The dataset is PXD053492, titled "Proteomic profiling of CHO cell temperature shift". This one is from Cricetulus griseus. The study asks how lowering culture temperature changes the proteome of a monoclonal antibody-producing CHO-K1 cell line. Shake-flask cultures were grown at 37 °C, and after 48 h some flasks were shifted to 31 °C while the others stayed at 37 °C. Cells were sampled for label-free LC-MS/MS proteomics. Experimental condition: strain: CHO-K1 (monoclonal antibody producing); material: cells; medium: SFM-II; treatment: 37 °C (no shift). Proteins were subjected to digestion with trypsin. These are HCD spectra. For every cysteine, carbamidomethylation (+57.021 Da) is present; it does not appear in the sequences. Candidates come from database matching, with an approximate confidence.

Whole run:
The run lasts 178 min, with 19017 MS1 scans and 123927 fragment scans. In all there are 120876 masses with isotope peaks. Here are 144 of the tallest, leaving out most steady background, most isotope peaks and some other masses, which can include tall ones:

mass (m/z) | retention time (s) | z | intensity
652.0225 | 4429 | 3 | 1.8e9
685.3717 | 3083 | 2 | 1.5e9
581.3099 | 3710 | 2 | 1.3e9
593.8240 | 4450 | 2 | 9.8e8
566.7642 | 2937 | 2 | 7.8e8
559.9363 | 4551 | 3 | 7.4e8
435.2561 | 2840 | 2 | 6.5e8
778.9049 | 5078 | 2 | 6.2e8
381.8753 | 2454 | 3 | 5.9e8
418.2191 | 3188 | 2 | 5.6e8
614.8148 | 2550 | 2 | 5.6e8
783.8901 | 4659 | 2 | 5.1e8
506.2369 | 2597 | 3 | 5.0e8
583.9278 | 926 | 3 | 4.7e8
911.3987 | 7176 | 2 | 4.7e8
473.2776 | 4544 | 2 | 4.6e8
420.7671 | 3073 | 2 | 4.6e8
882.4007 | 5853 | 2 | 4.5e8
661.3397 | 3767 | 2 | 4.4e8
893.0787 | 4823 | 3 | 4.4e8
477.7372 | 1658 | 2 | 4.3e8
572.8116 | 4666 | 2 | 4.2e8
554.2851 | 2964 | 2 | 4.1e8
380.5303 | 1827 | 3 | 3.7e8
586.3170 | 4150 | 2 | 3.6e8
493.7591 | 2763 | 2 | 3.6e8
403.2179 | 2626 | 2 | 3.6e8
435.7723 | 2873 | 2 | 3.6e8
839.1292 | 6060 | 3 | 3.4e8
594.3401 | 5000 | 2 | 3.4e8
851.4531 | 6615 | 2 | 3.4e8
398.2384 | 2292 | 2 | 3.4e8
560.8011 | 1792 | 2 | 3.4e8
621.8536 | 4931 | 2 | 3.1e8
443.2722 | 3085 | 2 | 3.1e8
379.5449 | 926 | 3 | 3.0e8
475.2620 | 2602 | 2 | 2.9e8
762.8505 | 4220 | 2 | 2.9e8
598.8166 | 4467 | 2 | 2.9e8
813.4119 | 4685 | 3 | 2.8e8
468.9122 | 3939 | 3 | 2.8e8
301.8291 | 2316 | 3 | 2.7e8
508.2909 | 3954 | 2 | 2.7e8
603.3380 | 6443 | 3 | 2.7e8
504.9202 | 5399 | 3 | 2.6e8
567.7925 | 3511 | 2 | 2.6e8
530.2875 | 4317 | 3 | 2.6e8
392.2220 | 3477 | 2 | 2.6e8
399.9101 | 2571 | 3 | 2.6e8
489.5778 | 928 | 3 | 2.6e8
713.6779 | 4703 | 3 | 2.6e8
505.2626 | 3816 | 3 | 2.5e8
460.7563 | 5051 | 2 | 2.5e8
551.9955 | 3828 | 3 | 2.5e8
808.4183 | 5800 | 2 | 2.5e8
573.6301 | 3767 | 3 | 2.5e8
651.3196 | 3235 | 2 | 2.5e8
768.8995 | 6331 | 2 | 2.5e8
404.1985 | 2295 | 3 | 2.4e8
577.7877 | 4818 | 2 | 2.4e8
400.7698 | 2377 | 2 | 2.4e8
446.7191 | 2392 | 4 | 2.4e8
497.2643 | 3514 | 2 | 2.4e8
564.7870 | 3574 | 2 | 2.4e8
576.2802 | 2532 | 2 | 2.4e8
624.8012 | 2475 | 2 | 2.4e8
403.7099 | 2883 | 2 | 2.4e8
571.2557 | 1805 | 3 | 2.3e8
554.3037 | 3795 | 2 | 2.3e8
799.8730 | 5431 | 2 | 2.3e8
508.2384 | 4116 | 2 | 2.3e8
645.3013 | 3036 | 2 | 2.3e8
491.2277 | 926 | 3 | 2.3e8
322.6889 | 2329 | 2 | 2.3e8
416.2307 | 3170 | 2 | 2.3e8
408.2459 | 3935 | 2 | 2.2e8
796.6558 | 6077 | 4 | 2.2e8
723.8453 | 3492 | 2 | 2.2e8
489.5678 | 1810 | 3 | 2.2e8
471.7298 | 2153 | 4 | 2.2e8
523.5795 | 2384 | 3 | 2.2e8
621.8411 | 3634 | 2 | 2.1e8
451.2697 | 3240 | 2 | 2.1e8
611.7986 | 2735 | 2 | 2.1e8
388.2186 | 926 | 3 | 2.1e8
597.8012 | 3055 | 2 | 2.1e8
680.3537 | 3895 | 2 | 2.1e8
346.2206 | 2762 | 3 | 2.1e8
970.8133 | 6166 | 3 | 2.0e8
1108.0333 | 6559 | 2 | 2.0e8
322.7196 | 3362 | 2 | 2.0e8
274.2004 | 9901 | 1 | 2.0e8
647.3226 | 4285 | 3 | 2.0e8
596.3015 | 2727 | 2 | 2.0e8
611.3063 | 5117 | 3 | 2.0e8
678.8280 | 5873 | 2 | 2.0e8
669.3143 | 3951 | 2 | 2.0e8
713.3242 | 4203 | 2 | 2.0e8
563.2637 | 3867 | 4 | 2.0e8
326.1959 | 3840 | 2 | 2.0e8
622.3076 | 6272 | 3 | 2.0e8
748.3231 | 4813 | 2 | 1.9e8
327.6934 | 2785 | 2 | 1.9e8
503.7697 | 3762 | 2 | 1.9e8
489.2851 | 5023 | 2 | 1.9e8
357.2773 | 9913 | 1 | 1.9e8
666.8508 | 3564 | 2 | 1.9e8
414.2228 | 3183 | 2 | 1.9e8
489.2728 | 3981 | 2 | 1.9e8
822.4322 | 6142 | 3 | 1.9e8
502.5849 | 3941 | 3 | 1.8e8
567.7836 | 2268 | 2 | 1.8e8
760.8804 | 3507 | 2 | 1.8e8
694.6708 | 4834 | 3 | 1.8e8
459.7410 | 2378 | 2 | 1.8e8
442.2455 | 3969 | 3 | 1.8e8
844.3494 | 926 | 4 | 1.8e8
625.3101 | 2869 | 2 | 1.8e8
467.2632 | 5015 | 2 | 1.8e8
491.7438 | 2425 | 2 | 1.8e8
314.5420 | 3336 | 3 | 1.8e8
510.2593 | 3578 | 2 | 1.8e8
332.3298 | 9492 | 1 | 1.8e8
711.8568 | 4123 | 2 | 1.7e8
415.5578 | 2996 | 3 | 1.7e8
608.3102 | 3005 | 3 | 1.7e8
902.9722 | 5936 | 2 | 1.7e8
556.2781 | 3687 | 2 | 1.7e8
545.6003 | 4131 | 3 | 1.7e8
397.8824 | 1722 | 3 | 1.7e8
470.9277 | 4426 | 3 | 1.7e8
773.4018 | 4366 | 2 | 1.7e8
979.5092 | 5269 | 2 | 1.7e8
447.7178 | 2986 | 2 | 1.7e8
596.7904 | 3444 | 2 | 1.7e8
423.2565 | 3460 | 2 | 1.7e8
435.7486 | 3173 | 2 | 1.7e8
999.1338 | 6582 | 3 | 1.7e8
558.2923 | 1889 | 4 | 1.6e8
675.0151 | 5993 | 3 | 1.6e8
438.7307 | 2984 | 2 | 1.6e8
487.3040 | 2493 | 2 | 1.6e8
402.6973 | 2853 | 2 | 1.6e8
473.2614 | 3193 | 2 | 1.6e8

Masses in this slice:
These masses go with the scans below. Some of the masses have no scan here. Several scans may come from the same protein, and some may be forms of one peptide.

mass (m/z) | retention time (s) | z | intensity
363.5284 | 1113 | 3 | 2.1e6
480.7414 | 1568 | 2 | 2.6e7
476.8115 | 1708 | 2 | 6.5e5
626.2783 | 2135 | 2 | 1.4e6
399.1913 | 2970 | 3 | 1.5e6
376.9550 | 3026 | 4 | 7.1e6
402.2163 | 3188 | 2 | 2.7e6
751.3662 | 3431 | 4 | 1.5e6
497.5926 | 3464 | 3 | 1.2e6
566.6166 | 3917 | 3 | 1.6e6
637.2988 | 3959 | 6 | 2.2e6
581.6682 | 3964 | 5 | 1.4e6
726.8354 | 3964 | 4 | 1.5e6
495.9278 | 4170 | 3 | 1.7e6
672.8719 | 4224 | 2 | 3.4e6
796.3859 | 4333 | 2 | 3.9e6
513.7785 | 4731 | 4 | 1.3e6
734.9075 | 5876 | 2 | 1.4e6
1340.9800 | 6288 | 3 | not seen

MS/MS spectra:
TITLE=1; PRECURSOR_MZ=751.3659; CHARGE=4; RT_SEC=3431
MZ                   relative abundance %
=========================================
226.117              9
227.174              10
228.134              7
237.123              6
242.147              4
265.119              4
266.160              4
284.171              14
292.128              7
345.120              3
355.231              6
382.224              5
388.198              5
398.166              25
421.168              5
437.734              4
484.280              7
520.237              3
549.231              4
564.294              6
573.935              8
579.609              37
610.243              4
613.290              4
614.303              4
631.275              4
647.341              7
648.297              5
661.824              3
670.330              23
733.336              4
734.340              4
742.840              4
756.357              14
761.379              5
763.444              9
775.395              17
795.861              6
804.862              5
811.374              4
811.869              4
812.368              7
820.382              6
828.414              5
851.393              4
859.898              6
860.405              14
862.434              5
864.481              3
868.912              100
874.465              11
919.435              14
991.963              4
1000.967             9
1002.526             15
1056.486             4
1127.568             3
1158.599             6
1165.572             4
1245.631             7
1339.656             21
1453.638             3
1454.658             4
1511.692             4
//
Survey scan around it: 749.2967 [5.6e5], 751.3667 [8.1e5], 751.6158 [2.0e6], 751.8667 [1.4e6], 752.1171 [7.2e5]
Proposed sequence: ILQEYQVQYTPQGDPDNGKESQTVHK (0.99)
Interpreted peaks:
| m/z | ion |
|---|---|
| 226.117 | int PQ |
| 227.174 | b2+ |
| 228.134 | int QV |
| 237.123 | int YT-CO |
| 242.147 | int LQ |
| 265.119 | int YT |
| 266.160 | y2-H2O+ |
| 284.171 | y2+ |
| 292.128 | int YQ |
| 355.231 | b3+ |
| 398.166 | int PQGD |
| 421.168 | int QEY |
| 484.280 | b4+ |
| 520.237 | int EYQV |
| 549.231 | int QEYQ |
| 564.294 | y10++ |
| 579.609 | y16+++ |
| 610.243 | int PQGDPD |
| 613.290 | y17+++ |
| 647.341 | b5+ |
| 661.824 | y12-NH3++ |
| 670.330 | y12++ |
| 756.357 | y14++ |
| 775.395 | b6+ |
| 811.374 | y15-H2O++ |
| 811.869 | y15-NH3++ |
| 812.368 | y15-NH3++ isotope |
| 820.382 | y15++ |
| 828.414 | y7+ |
| 859.898 | y16-H2O++ |
| 860.405 | y16-NH3++ |
| 868.912 | y16++ |
| 874.465 | b7+ |
| 919.435 | y17++ |
| 991.963 | y18-H2O++ |
| 1000.967 | y18++ |
| 1002.526 | b8+ |
| 1056.486 | y19-NH3++ |
| 1127.568 | y10+ |
| 1165.572 | b9+ |
| 1339.656 | y12+ |
| 1511.692 | y14+ |

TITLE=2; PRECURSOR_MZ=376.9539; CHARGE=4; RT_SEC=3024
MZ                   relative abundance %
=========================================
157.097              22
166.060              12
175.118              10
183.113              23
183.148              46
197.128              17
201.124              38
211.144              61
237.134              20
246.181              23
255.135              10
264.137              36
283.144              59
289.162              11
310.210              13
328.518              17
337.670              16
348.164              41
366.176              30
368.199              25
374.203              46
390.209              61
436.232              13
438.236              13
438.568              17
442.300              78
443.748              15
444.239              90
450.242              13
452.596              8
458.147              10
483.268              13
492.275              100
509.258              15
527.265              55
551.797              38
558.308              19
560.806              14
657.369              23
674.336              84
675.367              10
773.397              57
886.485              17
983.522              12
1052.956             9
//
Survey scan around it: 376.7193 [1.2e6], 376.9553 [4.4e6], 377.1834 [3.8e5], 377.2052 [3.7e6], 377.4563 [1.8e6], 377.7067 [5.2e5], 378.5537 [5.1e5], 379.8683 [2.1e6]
Proposed sequence: GVEVHPLVFHTNR (0.99)
Interpreted peaks:
| m/z | ion |
|---|---|
| 157.097 | b2+ |
| 175.118 | y1+ |
| 183.148 | int PL-CO |
| 211.144 | int PL |
| 237.134 | int VH |
| 255.135 | y4-H2O++ |
| 264.137 | y4++ |
| 289.162 | y2+ |
| 310.210 | int PLV |
| 328.518 | y8+++ |
| 337.670 | y5++ |
| 348.164 | int EVH-H2O |
| 366.176 | int EVH |
| 374.203 | y9+++ |
| 390.209 | y3+ |
| 443.748 | y7++ |
| 444.239 | b12+++ |
| 450.242 | y11+++ |
| 483.268 | y12+++ |
| 492.275 | y8++ |
| 509.258 | y4-H2O+ |
| 527.265 | y4+ |
| 551.797 | y9-H2O++ |
| 558.308 | b10++ |
| 560.806 | y9++ |
| 674.336 | y5+ |
| 773.397 | y6+ |
| 886.485 | y7+ |

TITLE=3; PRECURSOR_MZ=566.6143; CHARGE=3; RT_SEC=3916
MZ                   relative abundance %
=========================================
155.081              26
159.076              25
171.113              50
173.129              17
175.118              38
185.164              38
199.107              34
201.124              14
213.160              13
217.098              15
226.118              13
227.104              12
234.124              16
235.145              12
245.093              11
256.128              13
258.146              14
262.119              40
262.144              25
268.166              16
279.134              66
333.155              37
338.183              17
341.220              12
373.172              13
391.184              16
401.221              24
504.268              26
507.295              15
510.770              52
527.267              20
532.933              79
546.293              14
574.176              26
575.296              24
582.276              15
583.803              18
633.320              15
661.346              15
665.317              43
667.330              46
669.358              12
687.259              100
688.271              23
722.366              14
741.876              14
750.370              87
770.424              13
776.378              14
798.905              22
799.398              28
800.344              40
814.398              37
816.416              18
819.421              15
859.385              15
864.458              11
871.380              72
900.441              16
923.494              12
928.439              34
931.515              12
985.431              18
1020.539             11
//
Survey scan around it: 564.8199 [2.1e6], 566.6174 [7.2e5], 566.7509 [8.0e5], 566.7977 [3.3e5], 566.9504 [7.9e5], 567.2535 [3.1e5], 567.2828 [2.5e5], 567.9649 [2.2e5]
Proposed sequence: TPGLSADKNFYLEDK (0.99)
Interpreted peaks:
| m/z | ion |
|---|---|
| 171.113 | a2+ |
| 199.107 | b2+ |
| 256.128 | b3+ |
| 258.146 | int GLS |
| 262.144 | y2+ |
| 268.166 | int PGL |
| 373.172 | y3-H2O+ |
| 391.184 | y3+ |
| 504.268 | y4+ |
| 532.933 | y14+++ |
| 665.317 | y11++ |
| 667.330 | y5+ |
| 750.370 | y13++ |
| 776.378 | b14++ |
| 798.905 | y14++ |
| 814.398 | y6+ |
| 928.439 | y7+ |

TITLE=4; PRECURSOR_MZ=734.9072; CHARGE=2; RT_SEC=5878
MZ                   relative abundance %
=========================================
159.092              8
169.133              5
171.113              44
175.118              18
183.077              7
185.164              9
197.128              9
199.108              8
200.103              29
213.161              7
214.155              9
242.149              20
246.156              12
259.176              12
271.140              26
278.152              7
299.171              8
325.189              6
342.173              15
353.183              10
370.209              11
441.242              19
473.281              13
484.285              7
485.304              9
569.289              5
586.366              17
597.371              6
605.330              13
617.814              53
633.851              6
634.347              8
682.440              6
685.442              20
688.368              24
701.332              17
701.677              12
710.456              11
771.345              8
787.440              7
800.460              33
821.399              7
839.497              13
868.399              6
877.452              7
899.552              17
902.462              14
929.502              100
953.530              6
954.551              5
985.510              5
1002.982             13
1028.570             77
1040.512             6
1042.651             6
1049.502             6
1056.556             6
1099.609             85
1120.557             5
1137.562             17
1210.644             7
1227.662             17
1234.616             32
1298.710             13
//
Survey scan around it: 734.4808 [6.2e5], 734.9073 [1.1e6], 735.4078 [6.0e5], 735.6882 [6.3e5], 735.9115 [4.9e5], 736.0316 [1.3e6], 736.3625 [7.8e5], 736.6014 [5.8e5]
Proposed sequence: VAAQAVEDVLNIAR (0.99)
Interpreted peaks:
| m/z | ion |
|---|---|
| 171.113 | b2+ |
| 175.118 | y1+ |
| 185.164 | int VL-CO |
| 200.103 | int AQ |
| 213.161 | int VL |
| 214.155 | a3+ |
| 242.149 | b3+ |
| 246.156 | y2+ |
| 271.140 | int AAQ |
| 299.171 | int QAV |
| 342.173 | int AAQA |
| 353.183 | b4-NH3+ |
| 370.209 | b4+ |
| 441.242 | b5+ |
| 473.281 | y4+ |
| 586.366 | y5+ |
| 605.330 | y11-H2O++ |
| 685.442 | y6+ |
| 800.460 | y7+ |
| 929.502 | y8+ |
| 1028.570 | y9+ |
| 1099.609 | y10+ |
| 1210.644 | y11-NH3+ |
| 1227.662 | y11+ |
| 1298.710 | y12+ |
Another precursor seems to contribute: IRVDILENQAM[Oxidation]DVSNQLAR, 3+, precursor 734.38. Ions: b4+ 484.285, b5+ 597.371, y6+ 688.368, b6+ 710.456, y7+ 787.440, b7+ 839.497, y8+ 902.462, y9+ 1049.502

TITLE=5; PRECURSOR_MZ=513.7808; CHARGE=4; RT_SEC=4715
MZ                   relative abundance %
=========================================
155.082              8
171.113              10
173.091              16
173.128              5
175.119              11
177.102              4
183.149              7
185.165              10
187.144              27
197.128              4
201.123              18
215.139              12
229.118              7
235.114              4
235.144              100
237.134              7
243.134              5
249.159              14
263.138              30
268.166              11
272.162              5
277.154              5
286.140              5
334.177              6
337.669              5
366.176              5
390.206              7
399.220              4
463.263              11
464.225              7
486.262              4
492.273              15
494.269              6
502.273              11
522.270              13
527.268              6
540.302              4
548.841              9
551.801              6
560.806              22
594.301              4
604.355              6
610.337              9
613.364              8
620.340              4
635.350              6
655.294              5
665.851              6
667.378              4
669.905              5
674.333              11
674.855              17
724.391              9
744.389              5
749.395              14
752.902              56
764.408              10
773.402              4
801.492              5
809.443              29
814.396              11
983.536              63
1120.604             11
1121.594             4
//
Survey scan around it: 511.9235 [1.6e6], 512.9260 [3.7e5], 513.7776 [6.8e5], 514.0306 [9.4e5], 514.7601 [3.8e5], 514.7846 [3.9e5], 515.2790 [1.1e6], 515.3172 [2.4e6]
Compared with scan 2, this peptide measures about 547.31 Da heavier. Shared peaks include scan 2's y1+, y3+, y4+, y5+, y5++, y6+, y8++ and y9++.
Proposed sequence: YVATLGVEVHPLVFHTNR (0.99)
Interpreted peaks:
| m/z | ion |
|---|---|
| 155.082 | int AT-H2O |
| 171.113 | int VA |
| 173.091 | int AT |
| 175.119 | y1+ |
| 187.144 | int TL-CO |
| 197.128 | int TL-H2O |
| 201.123 | int VE-CO |
| 215.139 | int TL |
| 229.118 | int VE |
| 235.144 | a2+ |
| 237.134 | int VH |
| 263.138 | b2+ |
| 272.162 | int VAT |
| 286.140 | int GVE |
| 334.177 | b3+ |
| 337.669 | y5++ |
| 366.176 | int EVH |
| 390.206 | y3+ |
| 399.220 | int LGVE |
| 492.273 | y8++ |
| 502.273 | y13+++ |
| 527.268 | y4+ |
| 551.801 | y9-H2O++ |
| 560.806 | y9++ |
| 610.337 | y10++ |
| 665.851 | y11-H2O++ |
| 674.333 | y5+ |
| 674.855 | y11++ |
| 724.391 | y12++ |
| 744.389 | y13-NH3++ |
| 752.902 | y13++ |
| 773.402 | y6+ |
| 809.443 | y14++ |
| 983.536 | y8+ |
| 1120.604 | y9+ |

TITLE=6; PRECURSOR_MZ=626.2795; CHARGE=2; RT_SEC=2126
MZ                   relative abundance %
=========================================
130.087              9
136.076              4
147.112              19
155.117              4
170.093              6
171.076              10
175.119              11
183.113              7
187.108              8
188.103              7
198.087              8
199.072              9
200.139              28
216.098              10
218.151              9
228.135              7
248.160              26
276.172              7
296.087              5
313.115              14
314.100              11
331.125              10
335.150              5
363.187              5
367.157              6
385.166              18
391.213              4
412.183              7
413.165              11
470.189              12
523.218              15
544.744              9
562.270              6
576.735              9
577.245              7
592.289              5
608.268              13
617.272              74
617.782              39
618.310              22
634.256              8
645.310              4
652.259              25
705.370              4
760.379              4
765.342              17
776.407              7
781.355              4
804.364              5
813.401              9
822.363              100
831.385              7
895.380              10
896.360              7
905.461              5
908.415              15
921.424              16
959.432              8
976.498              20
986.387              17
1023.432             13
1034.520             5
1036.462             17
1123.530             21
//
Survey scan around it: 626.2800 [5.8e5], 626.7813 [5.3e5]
Proposed sequence: QSDVGLECDTK (0.99)
Interpreted peaks:
| m/z | ion |
|---|---|
| 130.087 | y1-NH3+ |
| 147.112 | y1+ |
| 188.103 | a2+ |
| 198.087 | b2-H2O+ |
| 199.072 | b2-NH3+ |
| 216.098 | b2+ |
| 248.160 | y2+ |
| 313.115 | b3-H2O+ |
| 314.100 | b3-NH3+ |
| 331.125 | b3+ |
| 363.187 | y3+ |
| 412.183 | b4-H2O+ |
| 413.165 | b4-NH3+ |
| 470.189 | b5-NH3+ |
| 523.218 | y4+ |
| 617.272 | parent-H2O++ |
| 634.256 | y5-H2O+ |
| 652.259 | y5+ |
| 765.342 | y6+ |
| 822.363 | y7+ |
| 921.424 | y8+ |
| 986.387 | b9-H2O+ |
| 1036.462 | y9+ |

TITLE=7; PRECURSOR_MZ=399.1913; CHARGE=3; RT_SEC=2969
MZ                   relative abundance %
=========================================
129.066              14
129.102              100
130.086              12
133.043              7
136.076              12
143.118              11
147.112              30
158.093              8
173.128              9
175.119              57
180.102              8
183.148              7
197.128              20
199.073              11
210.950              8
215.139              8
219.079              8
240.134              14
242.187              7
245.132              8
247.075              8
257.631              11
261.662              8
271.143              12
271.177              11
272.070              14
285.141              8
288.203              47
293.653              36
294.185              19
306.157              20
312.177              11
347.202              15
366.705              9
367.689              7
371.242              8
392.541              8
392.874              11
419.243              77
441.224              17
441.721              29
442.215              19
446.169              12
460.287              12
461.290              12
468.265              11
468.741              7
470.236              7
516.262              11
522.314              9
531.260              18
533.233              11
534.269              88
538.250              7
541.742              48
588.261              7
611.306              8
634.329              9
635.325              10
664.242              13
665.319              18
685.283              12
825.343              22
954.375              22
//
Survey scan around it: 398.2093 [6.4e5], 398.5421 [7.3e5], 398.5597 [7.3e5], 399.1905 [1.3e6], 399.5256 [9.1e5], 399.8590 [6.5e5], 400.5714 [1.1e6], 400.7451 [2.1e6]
Proposed sequence: LKECMDMLR (0.99)
Interpreted peaks:
| m/z | ion |
|---|---|
| 133.043 | immonium C(cam) |
| 158.093 | y1-NH3+ |
| 175.119 | y1+ |
| 219.079 | int MD-CO |
| 242.187 | b2+ |
| 245.132 | int ML |
| 247.075 | int MD |
| 271.177 | y2-NH3+ |
| 288.203 | y2+ |
| 419.243 | y3+ |
| 446.169 | b7-NH3++ |
| 516.262 | y4-H2O+ |
| 531.260 | b4+ |
| 533.233 | y8-NH3++ |
| 534.269 | y4+ |
| 541.742 | y8++ |
| 825.343 | y6+ |
| 954.375 | y7+ |

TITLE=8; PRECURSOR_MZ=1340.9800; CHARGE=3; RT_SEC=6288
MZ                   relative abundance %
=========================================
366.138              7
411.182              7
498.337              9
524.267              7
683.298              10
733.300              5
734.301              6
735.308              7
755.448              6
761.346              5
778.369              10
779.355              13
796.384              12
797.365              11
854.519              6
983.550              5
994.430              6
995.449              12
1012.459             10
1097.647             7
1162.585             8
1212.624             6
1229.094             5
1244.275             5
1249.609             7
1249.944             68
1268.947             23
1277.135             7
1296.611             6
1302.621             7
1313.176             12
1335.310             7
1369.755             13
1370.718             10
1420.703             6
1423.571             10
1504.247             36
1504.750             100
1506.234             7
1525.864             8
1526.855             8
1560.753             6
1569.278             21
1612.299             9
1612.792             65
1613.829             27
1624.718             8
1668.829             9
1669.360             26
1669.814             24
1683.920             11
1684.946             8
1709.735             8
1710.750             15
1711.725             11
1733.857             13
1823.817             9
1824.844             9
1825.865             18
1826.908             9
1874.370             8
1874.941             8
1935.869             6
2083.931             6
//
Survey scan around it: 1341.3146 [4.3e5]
Proposed sequence: NTGPPSEISEPATDAEVSEAESHASGVSSVLEVQEPIIR selected as M+2 (0.90)
Interpreted peaks:
| m/z | ion |
|---|---|
| 498.337 | y4+ |
| 683.298 | b7+ |
| 755.448 | y6+ |
| 778.369 | b8-H2O+ |
| 779.355 | b8-NH3+ |
| 796.384 | b8+ |
| 854.519 | y7+ |
| 983.550 | y8+ |
| 994.430 | b10-H2O+ |
| 995.449 | b10-NH3+ |
| 1012.459 | b10+ |
| 1162.585 | y22++ |
| 1249.609 | y36+++ |
| 1249.944 | y36+++ isotope |
| 1369.755 | y12+ |
| 1504.247 | y29++ |
| 1504.750 | y29++ isotope |
| 1525.864 | y14+ |
| 1526.855 | y14+ isotope |
| 1612.299 | y31++ |
| 1612.792 | y31++ isotope |
| 1668.829 | y32++ |
| 1683.920 | y16+ |

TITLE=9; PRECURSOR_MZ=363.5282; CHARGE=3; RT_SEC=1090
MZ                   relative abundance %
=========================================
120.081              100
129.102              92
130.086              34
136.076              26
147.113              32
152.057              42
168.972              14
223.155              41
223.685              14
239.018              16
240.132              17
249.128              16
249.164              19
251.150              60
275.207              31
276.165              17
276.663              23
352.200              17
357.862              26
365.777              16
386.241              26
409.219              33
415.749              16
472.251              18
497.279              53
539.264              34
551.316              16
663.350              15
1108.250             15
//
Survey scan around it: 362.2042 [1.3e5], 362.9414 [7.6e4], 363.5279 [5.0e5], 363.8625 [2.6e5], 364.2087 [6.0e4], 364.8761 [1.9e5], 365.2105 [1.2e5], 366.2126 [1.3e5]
Proposed sequence: HLTGEFEKK (0.99)
Interpreted peaks:
| m/z | ion |
|---|---|
| 120.081 | immonium F |
| 129.102 | y1-H2O+ |
| 130.086 | y1-NH3+ |
| 147.113 | y1+ |
| 223.155 | a2+ |
| 251.150 | b2+ |
| 275.207 | y2+ |
| 276.165 | y4++ |
| 352.200 | b3+ |
| 386.241 | y3-H2O+ |
| 409.219 | b4+ |
| 551.316 | y4+ |

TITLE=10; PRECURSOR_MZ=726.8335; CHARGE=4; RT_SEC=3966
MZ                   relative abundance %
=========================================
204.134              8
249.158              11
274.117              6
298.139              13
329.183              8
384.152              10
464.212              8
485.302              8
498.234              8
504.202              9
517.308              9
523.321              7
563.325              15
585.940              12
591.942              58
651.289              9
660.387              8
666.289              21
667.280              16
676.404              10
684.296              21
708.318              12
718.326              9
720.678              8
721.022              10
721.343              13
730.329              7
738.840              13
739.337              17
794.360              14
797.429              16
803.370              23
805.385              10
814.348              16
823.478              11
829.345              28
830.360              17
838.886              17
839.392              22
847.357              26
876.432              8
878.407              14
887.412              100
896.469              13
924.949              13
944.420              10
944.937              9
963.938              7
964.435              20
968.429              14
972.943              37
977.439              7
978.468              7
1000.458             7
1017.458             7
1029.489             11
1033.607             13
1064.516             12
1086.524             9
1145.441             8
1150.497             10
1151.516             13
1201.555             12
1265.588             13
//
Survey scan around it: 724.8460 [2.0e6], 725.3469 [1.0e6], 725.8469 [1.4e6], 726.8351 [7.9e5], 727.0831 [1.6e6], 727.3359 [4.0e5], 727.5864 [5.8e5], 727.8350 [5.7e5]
Proposed sequence: QATYGYYLGNPAEFQDSSDHHTFKK (0.99)
Interpreted peaks:
| m/z | ion |
|---|---|
| 298.139 | int PAE |
| 384.152 | int YGY |
| 464.212 | b4+ |
| 504.202 | b5-NH3+ |
| 523.321 | y4+ |
| 591.942 | y15+++ |
| 660.387 | y5+ |
| 666.289 | b6-H2O+ |
| 667.280 | b6-NH3+ |
| 684.296 | b6+ |
| 730.329 | y12-NH3++ |
| 738.840 | y12++ |
| 739.337 | y12++ isotope |
| 794.360 | y13-H2O++ |
| 797.429 | y6+ |
| 803.370 | y13++ |
| 829.345 | b7-H2O+ |
| 830.360 | y14-NH3++ |
| 838.886 | y14++ |
| 839.392 | y14++ isotope |
| 847.357 | b7+ |
| 878.407 | y15-H2O++ |
| 887.412 | y15++ |
| 944.420 | y16++ |
| 963.938 | y17-H2O++ |
| 964.435 | y17-NH3++ |
| 972.943 | y17++ |
| 1000.458 | b9-NH3+ |
| 1017.458 | b9+ |
| 1029.489 | y18++ |
| 1086.524 | y9+ |
| 1201.555 | y10+ |

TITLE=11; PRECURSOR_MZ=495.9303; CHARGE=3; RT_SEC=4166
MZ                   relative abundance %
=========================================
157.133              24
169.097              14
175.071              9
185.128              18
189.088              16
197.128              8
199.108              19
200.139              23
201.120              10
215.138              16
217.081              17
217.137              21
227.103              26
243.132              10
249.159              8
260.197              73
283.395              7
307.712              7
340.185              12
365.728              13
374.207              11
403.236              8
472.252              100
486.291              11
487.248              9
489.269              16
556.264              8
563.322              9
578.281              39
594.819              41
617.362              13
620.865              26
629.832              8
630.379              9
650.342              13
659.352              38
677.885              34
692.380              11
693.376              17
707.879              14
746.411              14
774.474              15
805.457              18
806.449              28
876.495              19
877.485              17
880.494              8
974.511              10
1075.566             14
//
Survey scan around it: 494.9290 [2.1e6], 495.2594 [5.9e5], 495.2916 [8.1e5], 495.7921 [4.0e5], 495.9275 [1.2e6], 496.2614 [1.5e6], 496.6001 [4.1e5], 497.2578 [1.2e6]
Proposed sequence: APELTDELKNDLK (0.99)
Interpreted peaks:
| m/z | ion |
|---|---|
| 169.097 | b2+ |
| 260.197 | y2+ |
| 340.185 | int PEL |
| 365.728 | y6++ |
| 472.252 | y12+++ |
| 489.269 | y4+ |
| 556.264 | int PELTD |
| 594.819 | y10++ |
| 617.362 | y5+ |
| 650.342 | y11-H2O++ |
| 659.352 | y11++ |
| 707.879 | y12++ |
| 974.511 | y8+ |
| 1075.566 | y9+ |

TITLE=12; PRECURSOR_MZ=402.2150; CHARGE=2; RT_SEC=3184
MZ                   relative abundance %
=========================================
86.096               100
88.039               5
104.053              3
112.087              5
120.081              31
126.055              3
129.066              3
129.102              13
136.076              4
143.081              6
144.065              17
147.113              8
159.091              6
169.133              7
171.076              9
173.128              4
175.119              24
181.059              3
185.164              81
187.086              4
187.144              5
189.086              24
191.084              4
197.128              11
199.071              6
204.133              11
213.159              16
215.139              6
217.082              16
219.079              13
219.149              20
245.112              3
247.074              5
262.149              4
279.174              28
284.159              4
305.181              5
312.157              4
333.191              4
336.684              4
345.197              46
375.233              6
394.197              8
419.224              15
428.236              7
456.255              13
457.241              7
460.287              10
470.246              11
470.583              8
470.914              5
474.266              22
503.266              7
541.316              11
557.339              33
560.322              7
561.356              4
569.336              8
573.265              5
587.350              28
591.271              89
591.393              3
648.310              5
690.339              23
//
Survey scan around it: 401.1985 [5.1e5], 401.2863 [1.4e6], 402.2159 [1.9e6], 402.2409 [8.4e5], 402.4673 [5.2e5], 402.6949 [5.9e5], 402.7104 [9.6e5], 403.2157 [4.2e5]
Proposed sequence: LVGDGGTGK (0.99)
Interpreted peaks:
| m/z | ion |
|---|---|
| 86.096 | immonium L/I |
| 88.039 | immonium D |
| 129.102 | y1-H2O+ |
| 147.113 | y1+ |
| 185.164 | a2+ |
| 204.133 | y2+ |
| 213.159 | b2+ |
| 305.181 | y3+ |
| 419.224 | y5+ |
| 573.265 | y7-H2O+ |
| 591.271 | y7+ |
| 690.339 | y8+ |

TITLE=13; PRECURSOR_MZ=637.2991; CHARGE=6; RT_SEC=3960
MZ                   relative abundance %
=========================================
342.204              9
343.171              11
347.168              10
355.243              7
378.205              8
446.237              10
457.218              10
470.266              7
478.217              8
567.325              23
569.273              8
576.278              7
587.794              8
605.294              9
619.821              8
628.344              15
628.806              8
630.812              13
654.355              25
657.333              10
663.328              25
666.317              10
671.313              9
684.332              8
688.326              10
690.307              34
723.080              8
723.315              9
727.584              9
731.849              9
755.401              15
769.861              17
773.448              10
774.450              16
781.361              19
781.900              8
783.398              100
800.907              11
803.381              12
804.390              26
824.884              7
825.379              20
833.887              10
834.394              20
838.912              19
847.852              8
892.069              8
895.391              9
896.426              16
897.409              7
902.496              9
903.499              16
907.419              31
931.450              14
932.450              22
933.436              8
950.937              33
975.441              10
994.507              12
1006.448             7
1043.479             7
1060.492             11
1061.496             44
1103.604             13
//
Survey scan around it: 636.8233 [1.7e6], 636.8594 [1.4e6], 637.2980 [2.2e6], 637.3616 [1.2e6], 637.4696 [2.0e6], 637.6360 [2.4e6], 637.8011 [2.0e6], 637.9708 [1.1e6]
Proposed sequence: VVRPDSELGERPPEDNQSFQYDHEAFLGKEDSK (0.90)
Interpreted peaks:
| m/z | ion |
|---|---|
| 343.171 | int GER |
| 355.243 | b3+ |
| 478.217 | y4+ |
| 567.325 | b5+ |
| 619.821 | b11++ |
| 630.812 | y11++ |
| 654.355 | b6+ |
| 663.328 | y6+ |
| 688.326 | y12++ |
| 755.401 | a7+ |
| 769.861 | y13++ |
| 783.398 | b7+ |
| 824.884 | y14-H2O++ |
| 825.379 | y14-NH3++ |
| 833.887 | y14++ |
| 838.912 | b15++ |
| 907.419 | y15++ |
| 950.937 | y16++ |
| 994.507 | y9+ |
| 1006.448 | y17-NH3++ |
Another precursor seems to contribute: VLEQLDEVDGR, 2+, precursor 636.82. Ions: b3+ 342.204, y3+ 347.168, y4+ 446.237, y6+ 690.307, y7+ 803.381, y8+ 931.450, y9+ 1060.492

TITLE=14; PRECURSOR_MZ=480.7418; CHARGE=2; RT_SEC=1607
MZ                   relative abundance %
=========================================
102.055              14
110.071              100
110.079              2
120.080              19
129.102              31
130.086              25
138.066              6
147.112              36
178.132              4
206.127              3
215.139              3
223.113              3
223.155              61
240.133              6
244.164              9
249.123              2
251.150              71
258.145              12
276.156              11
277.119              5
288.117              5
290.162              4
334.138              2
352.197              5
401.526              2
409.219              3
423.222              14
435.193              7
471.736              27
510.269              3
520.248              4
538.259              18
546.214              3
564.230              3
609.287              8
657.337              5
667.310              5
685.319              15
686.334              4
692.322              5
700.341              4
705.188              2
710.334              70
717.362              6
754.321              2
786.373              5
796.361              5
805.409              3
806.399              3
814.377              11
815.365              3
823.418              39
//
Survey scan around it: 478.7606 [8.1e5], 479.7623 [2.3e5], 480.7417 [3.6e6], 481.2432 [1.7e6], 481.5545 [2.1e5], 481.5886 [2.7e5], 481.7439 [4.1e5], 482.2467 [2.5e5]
Relative to scan 9, this peptide measures about 128.09 Da lighter. Recurring here: scan 9's b2+, b3+, b4+ and y1+. Shifted by that mass: scan 9's y4+ to 423.222 (y3+ here).
Proposed sequence: HLTGEFEK (0.99)
Interpreted peaks:
| m/z | ion |
|---|---|
| 102.055 | immonium E |
| 110.071 | immonium H |
| 120.080 | immonium F |
| 129.102 | y1-H2O+ |
| 130.086 | y1-NH3+ |
| 147.112 | y1+ |
| 215.139 | int LT |
| 223.155 | a2+ |
| 249.123 | int EF-CO |
| 251.150 | b2+ |
| 258.145 | y2-H2O+ |
| 276.156 | y2+ |
| 277.119 | int EF |
| 288.117 | int TGE |
| 334.138 | int GEF |
| 352.197 | b3+ |
| 409.219 | b4+ |
| 423.222 | y3+ |
| 471.736 | parent-H2O++ |
| 510.269 | a5+ |
| 520.248 | b5-H2O+ |
| 538.259 | b5+ |
| 609.287 | y5+ |
| 692.322 | y6-H2O+ |
| 710.334 | y6+ |
| 786.373 | a7+ |
| 796.361 | b7-H2O+ |
| 805.409 | y7-H2O+ |
| 806.399 | y7-NH3+ |
| 814.377 | b7+ |
| 823.418 | y7+ |

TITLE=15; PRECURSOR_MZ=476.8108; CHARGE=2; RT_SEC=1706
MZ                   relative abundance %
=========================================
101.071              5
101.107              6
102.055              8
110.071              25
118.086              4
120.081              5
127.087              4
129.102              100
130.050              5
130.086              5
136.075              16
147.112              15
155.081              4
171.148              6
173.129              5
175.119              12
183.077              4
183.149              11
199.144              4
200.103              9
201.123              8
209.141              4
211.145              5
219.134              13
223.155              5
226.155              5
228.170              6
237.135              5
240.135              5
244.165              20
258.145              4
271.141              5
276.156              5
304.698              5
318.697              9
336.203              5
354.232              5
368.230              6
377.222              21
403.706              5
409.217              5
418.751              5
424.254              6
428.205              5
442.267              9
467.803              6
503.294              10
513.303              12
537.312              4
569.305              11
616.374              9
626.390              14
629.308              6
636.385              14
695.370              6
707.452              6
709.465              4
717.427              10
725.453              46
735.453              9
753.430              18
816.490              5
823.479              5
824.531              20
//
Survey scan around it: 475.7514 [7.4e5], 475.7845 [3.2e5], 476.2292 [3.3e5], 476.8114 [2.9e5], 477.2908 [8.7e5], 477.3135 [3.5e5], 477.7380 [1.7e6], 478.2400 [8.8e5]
Proposed sequence: KVVIAPTPK (0.99)
Interpreted peaks:
| m/z | ion |
|---|---|
| 101.107 | a1+ |
| 129.102 | y1-H2O+ |
| 130.086 | y1-NH3+ |
| 147.112 | y1+ |
| 211.145 | b2-NH3+ |
| 226.155 | y2-H2O+ |
| 228.170 | b2+ |
| 244.165 | y2+ |
| 354.232 | y7-H2O++ |
| 424.254 | y4-H2O+ |
| 442.267 | y4+ |
| 467.803 | parent-H2O++ |
| 513.303 | y5+ |
| 626.390 | y6+ |
| 707.452 | y7-H2O+ |
| 709.465 | b7+ |
| 725.453 | y7+ |
| 824.531 | y8+ |

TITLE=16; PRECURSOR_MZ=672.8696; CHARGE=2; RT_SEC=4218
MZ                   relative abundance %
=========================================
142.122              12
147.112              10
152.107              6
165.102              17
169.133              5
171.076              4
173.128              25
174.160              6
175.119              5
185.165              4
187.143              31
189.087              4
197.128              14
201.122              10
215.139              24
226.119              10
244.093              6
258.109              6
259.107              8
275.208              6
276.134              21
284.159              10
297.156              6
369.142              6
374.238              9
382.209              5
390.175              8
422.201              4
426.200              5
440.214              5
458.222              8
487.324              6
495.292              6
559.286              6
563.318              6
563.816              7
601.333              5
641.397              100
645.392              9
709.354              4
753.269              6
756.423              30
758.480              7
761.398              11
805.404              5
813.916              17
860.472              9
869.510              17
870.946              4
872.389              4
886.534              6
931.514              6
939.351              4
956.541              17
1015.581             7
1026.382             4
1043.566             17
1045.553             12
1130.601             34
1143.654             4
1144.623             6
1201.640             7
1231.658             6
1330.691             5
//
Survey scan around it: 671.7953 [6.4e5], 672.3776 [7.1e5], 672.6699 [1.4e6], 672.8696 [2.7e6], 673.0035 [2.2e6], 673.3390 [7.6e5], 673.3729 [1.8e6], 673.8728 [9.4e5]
Proposed sequence: LTSSSIDPGLNIK (0.99)
Interpreted peaks:
| m/z | ion |
|---|---|
| 147.112 | y1+ |
| 171.076 | int TS-H2O |
| 173.128 | int SI-CO |
| 187.143 | a2+ |
| 189.087 | int TS |
| 197.128 | b2-H2O+ |
| 201.122 | int SI |
| 215.139 | b2+ |
| 284.159 | b3-H2O+ |
| 374.238 | y3+ |
| 382.209 | int PGLN |
| 458.222 | b5-H2O+ |
| 487.324 | y4+ |
| 495.292 | int PGLNI |
| 641.397 | y6+ |
| 756.423 | y7+ |
| 869.510 | y8+ |
| 956.541 | y9+ |
| 1043.566 | y10+ |
| 1130.601 | y11+ |
| 1231.658 | y12+ |
Another precursor seems to contribute: FQNPQAEGVNAVEDEIKK, 3+, precursor 672.67. Ions: y2+ 275.208, b2+ 276.134, b3+ 390.175, y6+ 761.398, y7+ 860.472, b8+ 872.389, y9+ 1045.553, y10+ 1144.623, y11+ 1201.640

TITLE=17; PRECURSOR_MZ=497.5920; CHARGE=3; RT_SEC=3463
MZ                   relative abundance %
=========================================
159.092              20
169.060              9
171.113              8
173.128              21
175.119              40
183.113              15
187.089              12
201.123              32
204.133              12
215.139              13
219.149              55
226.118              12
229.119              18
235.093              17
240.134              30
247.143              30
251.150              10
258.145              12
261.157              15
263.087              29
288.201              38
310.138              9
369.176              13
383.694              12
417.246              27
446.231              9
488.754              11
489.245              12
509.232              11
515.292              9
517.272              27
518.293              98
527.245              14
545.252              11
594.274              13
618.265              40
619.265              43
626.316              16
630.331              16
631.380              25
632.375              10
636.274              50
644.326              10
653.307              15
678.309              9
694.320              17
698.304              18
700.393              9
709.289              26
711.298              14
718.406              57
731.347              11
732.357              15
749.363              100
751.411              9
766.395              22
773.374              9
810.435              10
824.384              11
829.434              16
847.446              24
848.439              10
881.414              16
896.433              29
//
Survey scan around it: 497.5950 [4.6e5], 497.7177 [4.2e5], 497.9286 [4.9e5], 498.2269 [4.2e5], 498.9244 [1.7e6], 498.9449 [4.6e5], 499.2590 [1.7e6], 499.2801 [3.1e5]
Proposed sequence: EKEASVESLTEIR (0.99)
Interpreted peaks:
| m/z | ion |
|---|---|
| 175.119 | y1+ |
| 240.134 | b2-H2O+ |
| 258.145 | b2+ |
| 288.201 | y2+ |
| 369.176 | b3-H2O+ |
| 417.246 | y3+ |
| 517.272 | y9++ |
| 518.293 | y4+ |
| 527.245 | b5-H2O+ |
| 545.252 | b5+ |
| 626.316 | b6-H2O+ |
| 631.380 | y5+ |
| 644.326 | b6+ |
| 700.393 | y6-H2O+ |
| 718.406 | y6+ |
| 773.374 | b7+ |
| 829.434 | y7-H2O+ |
| 847.446 | y7+ |

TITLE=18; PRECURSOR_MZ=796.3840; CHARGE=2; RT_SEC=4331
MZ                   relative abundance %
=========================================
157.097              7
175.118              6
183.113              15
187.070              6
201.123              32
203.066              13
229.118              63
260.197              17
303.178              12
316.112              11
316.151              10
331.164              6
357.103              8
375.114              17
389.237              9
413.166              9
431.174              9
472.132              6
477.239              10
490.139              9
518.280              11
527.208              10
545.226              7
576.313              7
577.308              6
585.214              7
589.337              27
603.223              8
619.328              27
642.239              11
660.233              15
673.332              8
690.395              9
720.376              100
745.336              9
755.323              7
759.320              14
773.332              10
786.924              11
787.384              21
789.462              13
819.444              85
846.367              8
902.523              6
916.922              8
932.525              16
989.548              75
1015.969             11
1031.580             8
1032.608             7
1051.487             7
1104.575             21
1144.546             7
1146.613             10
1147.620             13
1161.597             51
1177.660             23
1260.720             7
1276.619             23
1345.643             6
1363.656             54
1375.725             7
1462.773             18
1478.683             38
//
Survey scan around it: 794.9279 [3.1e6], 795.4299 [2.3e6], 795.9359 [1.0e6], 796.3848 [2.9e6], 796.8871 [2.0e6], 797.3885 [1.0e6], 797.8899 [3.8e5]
Proposed sequence: IDSDGDGLVTTEELK (0.99)
Interpreted peaks:
| m/z | ion |
|---|---|
| 201.123 | a2+ |
| 203.066 | int DS |
| 229.118 | b2+ |
| 260.197 | y2+ |
| 316.151 | b3+ |
| 375.114 | int DSDG |
| 389.237 | y3+ |
| 413.166 | b4-H2O+ |
| 431.174 | b4+ |
| 518.280 | y4+ |
| 585.214 | b6-H2O+ |
| 603.223 | b6+ |
| 619.328 | y5+ |
| 642.239 | b7-H2O+ |
| 673.332 | y13-H2O++ |
| 720.376 | y6+ |
| 745.336 | a8+ |
| 755.323 | b8-H2O+ |
| 773.332 | b8+ |
| 787.384 | parent-H2O++ |
| 819.444 | y7+ |
| 932.525 | y8+ |
| 989.548 | y9+ |
| 1104.575 | y10+ |
| 1161.597 | y11+ |
| 1276.619 | y12+ |
| 1345.643 | y13-H2O+ |
| 1363.656 | y13+ |
| 1478.683 | y14+ |

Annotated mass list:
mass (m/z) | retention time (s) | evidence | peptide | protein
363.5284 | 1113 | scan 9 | HLTGEFEKK | Ran
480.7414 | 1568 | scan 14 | HLTGEFEK | Ran
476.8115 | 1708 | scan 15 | KVVIAPTPK | Dnttip2
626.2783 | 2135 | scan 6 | QSDVGLECDTK | Dnttip2
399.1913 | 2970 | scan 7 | LKECMDMLR | glutaminase (A0A8C2M5K9)
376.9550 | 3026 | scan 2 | GVEVHPLVFHTNR | Ran
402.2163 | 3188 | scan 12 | LVGDGGTGK | Ran
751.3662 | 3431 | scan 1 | ILQEYQVQYTPQGDPDNGKESQTVHK | glutaminase (A0A8C2M5K9)
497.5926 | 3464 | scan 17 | EKEASVESLTEIR | Dnttip2
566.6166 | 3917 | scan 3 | TPGLSADKNFYLEDK | Dnttip2
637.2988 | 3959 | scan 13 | VVRPDSELGERPPEDNQSFQYDHEAFLGKEDSK | Rcn1
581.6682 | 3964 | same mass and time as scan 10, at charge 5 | QATYGYYLGNPAEFQDSSDHHTFKK | a variant or close relative of Rcn1
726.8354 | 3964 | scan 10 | QATYGYYLGNPAEFQDSSDHHTFKK | a variant or close relative of Rcn1
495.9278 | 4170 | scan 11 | APELTDELKNDLK | Dnttip2
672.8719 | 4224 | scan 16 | LTSSSIDPGLNIK | Dnttip2
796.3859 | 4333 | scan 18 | IDSDGDGLVTTEELK | Rcn1
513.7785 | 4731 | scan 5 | YVATLGVEVHPLVFHTNR | Ran
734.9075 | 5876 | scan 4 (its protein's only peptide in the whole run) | VAAQAVEDVLNIAR | Nadk2 (rests on one peptide)
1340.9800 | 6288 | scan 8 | NTGPPSEISEPATDAEVSEAESHASGVSSVLEVQEPIIR selected as M+2 | Dnttip2

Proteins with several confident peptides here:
- Scans 1 and 7: 2 peptides of glutaminase (A0A8C2M5K9). These scans cover residues 177-185 and 640-665 of its 671 residues.
- Scans 2, 5, 9, 12 and 14: 5 peptides of GTP-binding nuclear protein Ran (Ran, A0A8C2MF66). These scans cover residues 15-23 and 30-56 of its 216 residues.
- Scans 3, 6, 8, 11, 15, 16 and 17: 7 peptides of Deoxynucleotidyltransferase terminal-interacting protein 2 (Dnttip2, G3IG95). These scans cover residues 63-101, 107-115, 288-300, 418-428, 497-511, 561-573 and 652-664 of its 758 residues.
- Scans 10, 13 and 18: 3 peptides of Reticulocalbin-1 (Rcn1, A0A9J7JZG4) or of its close relatives.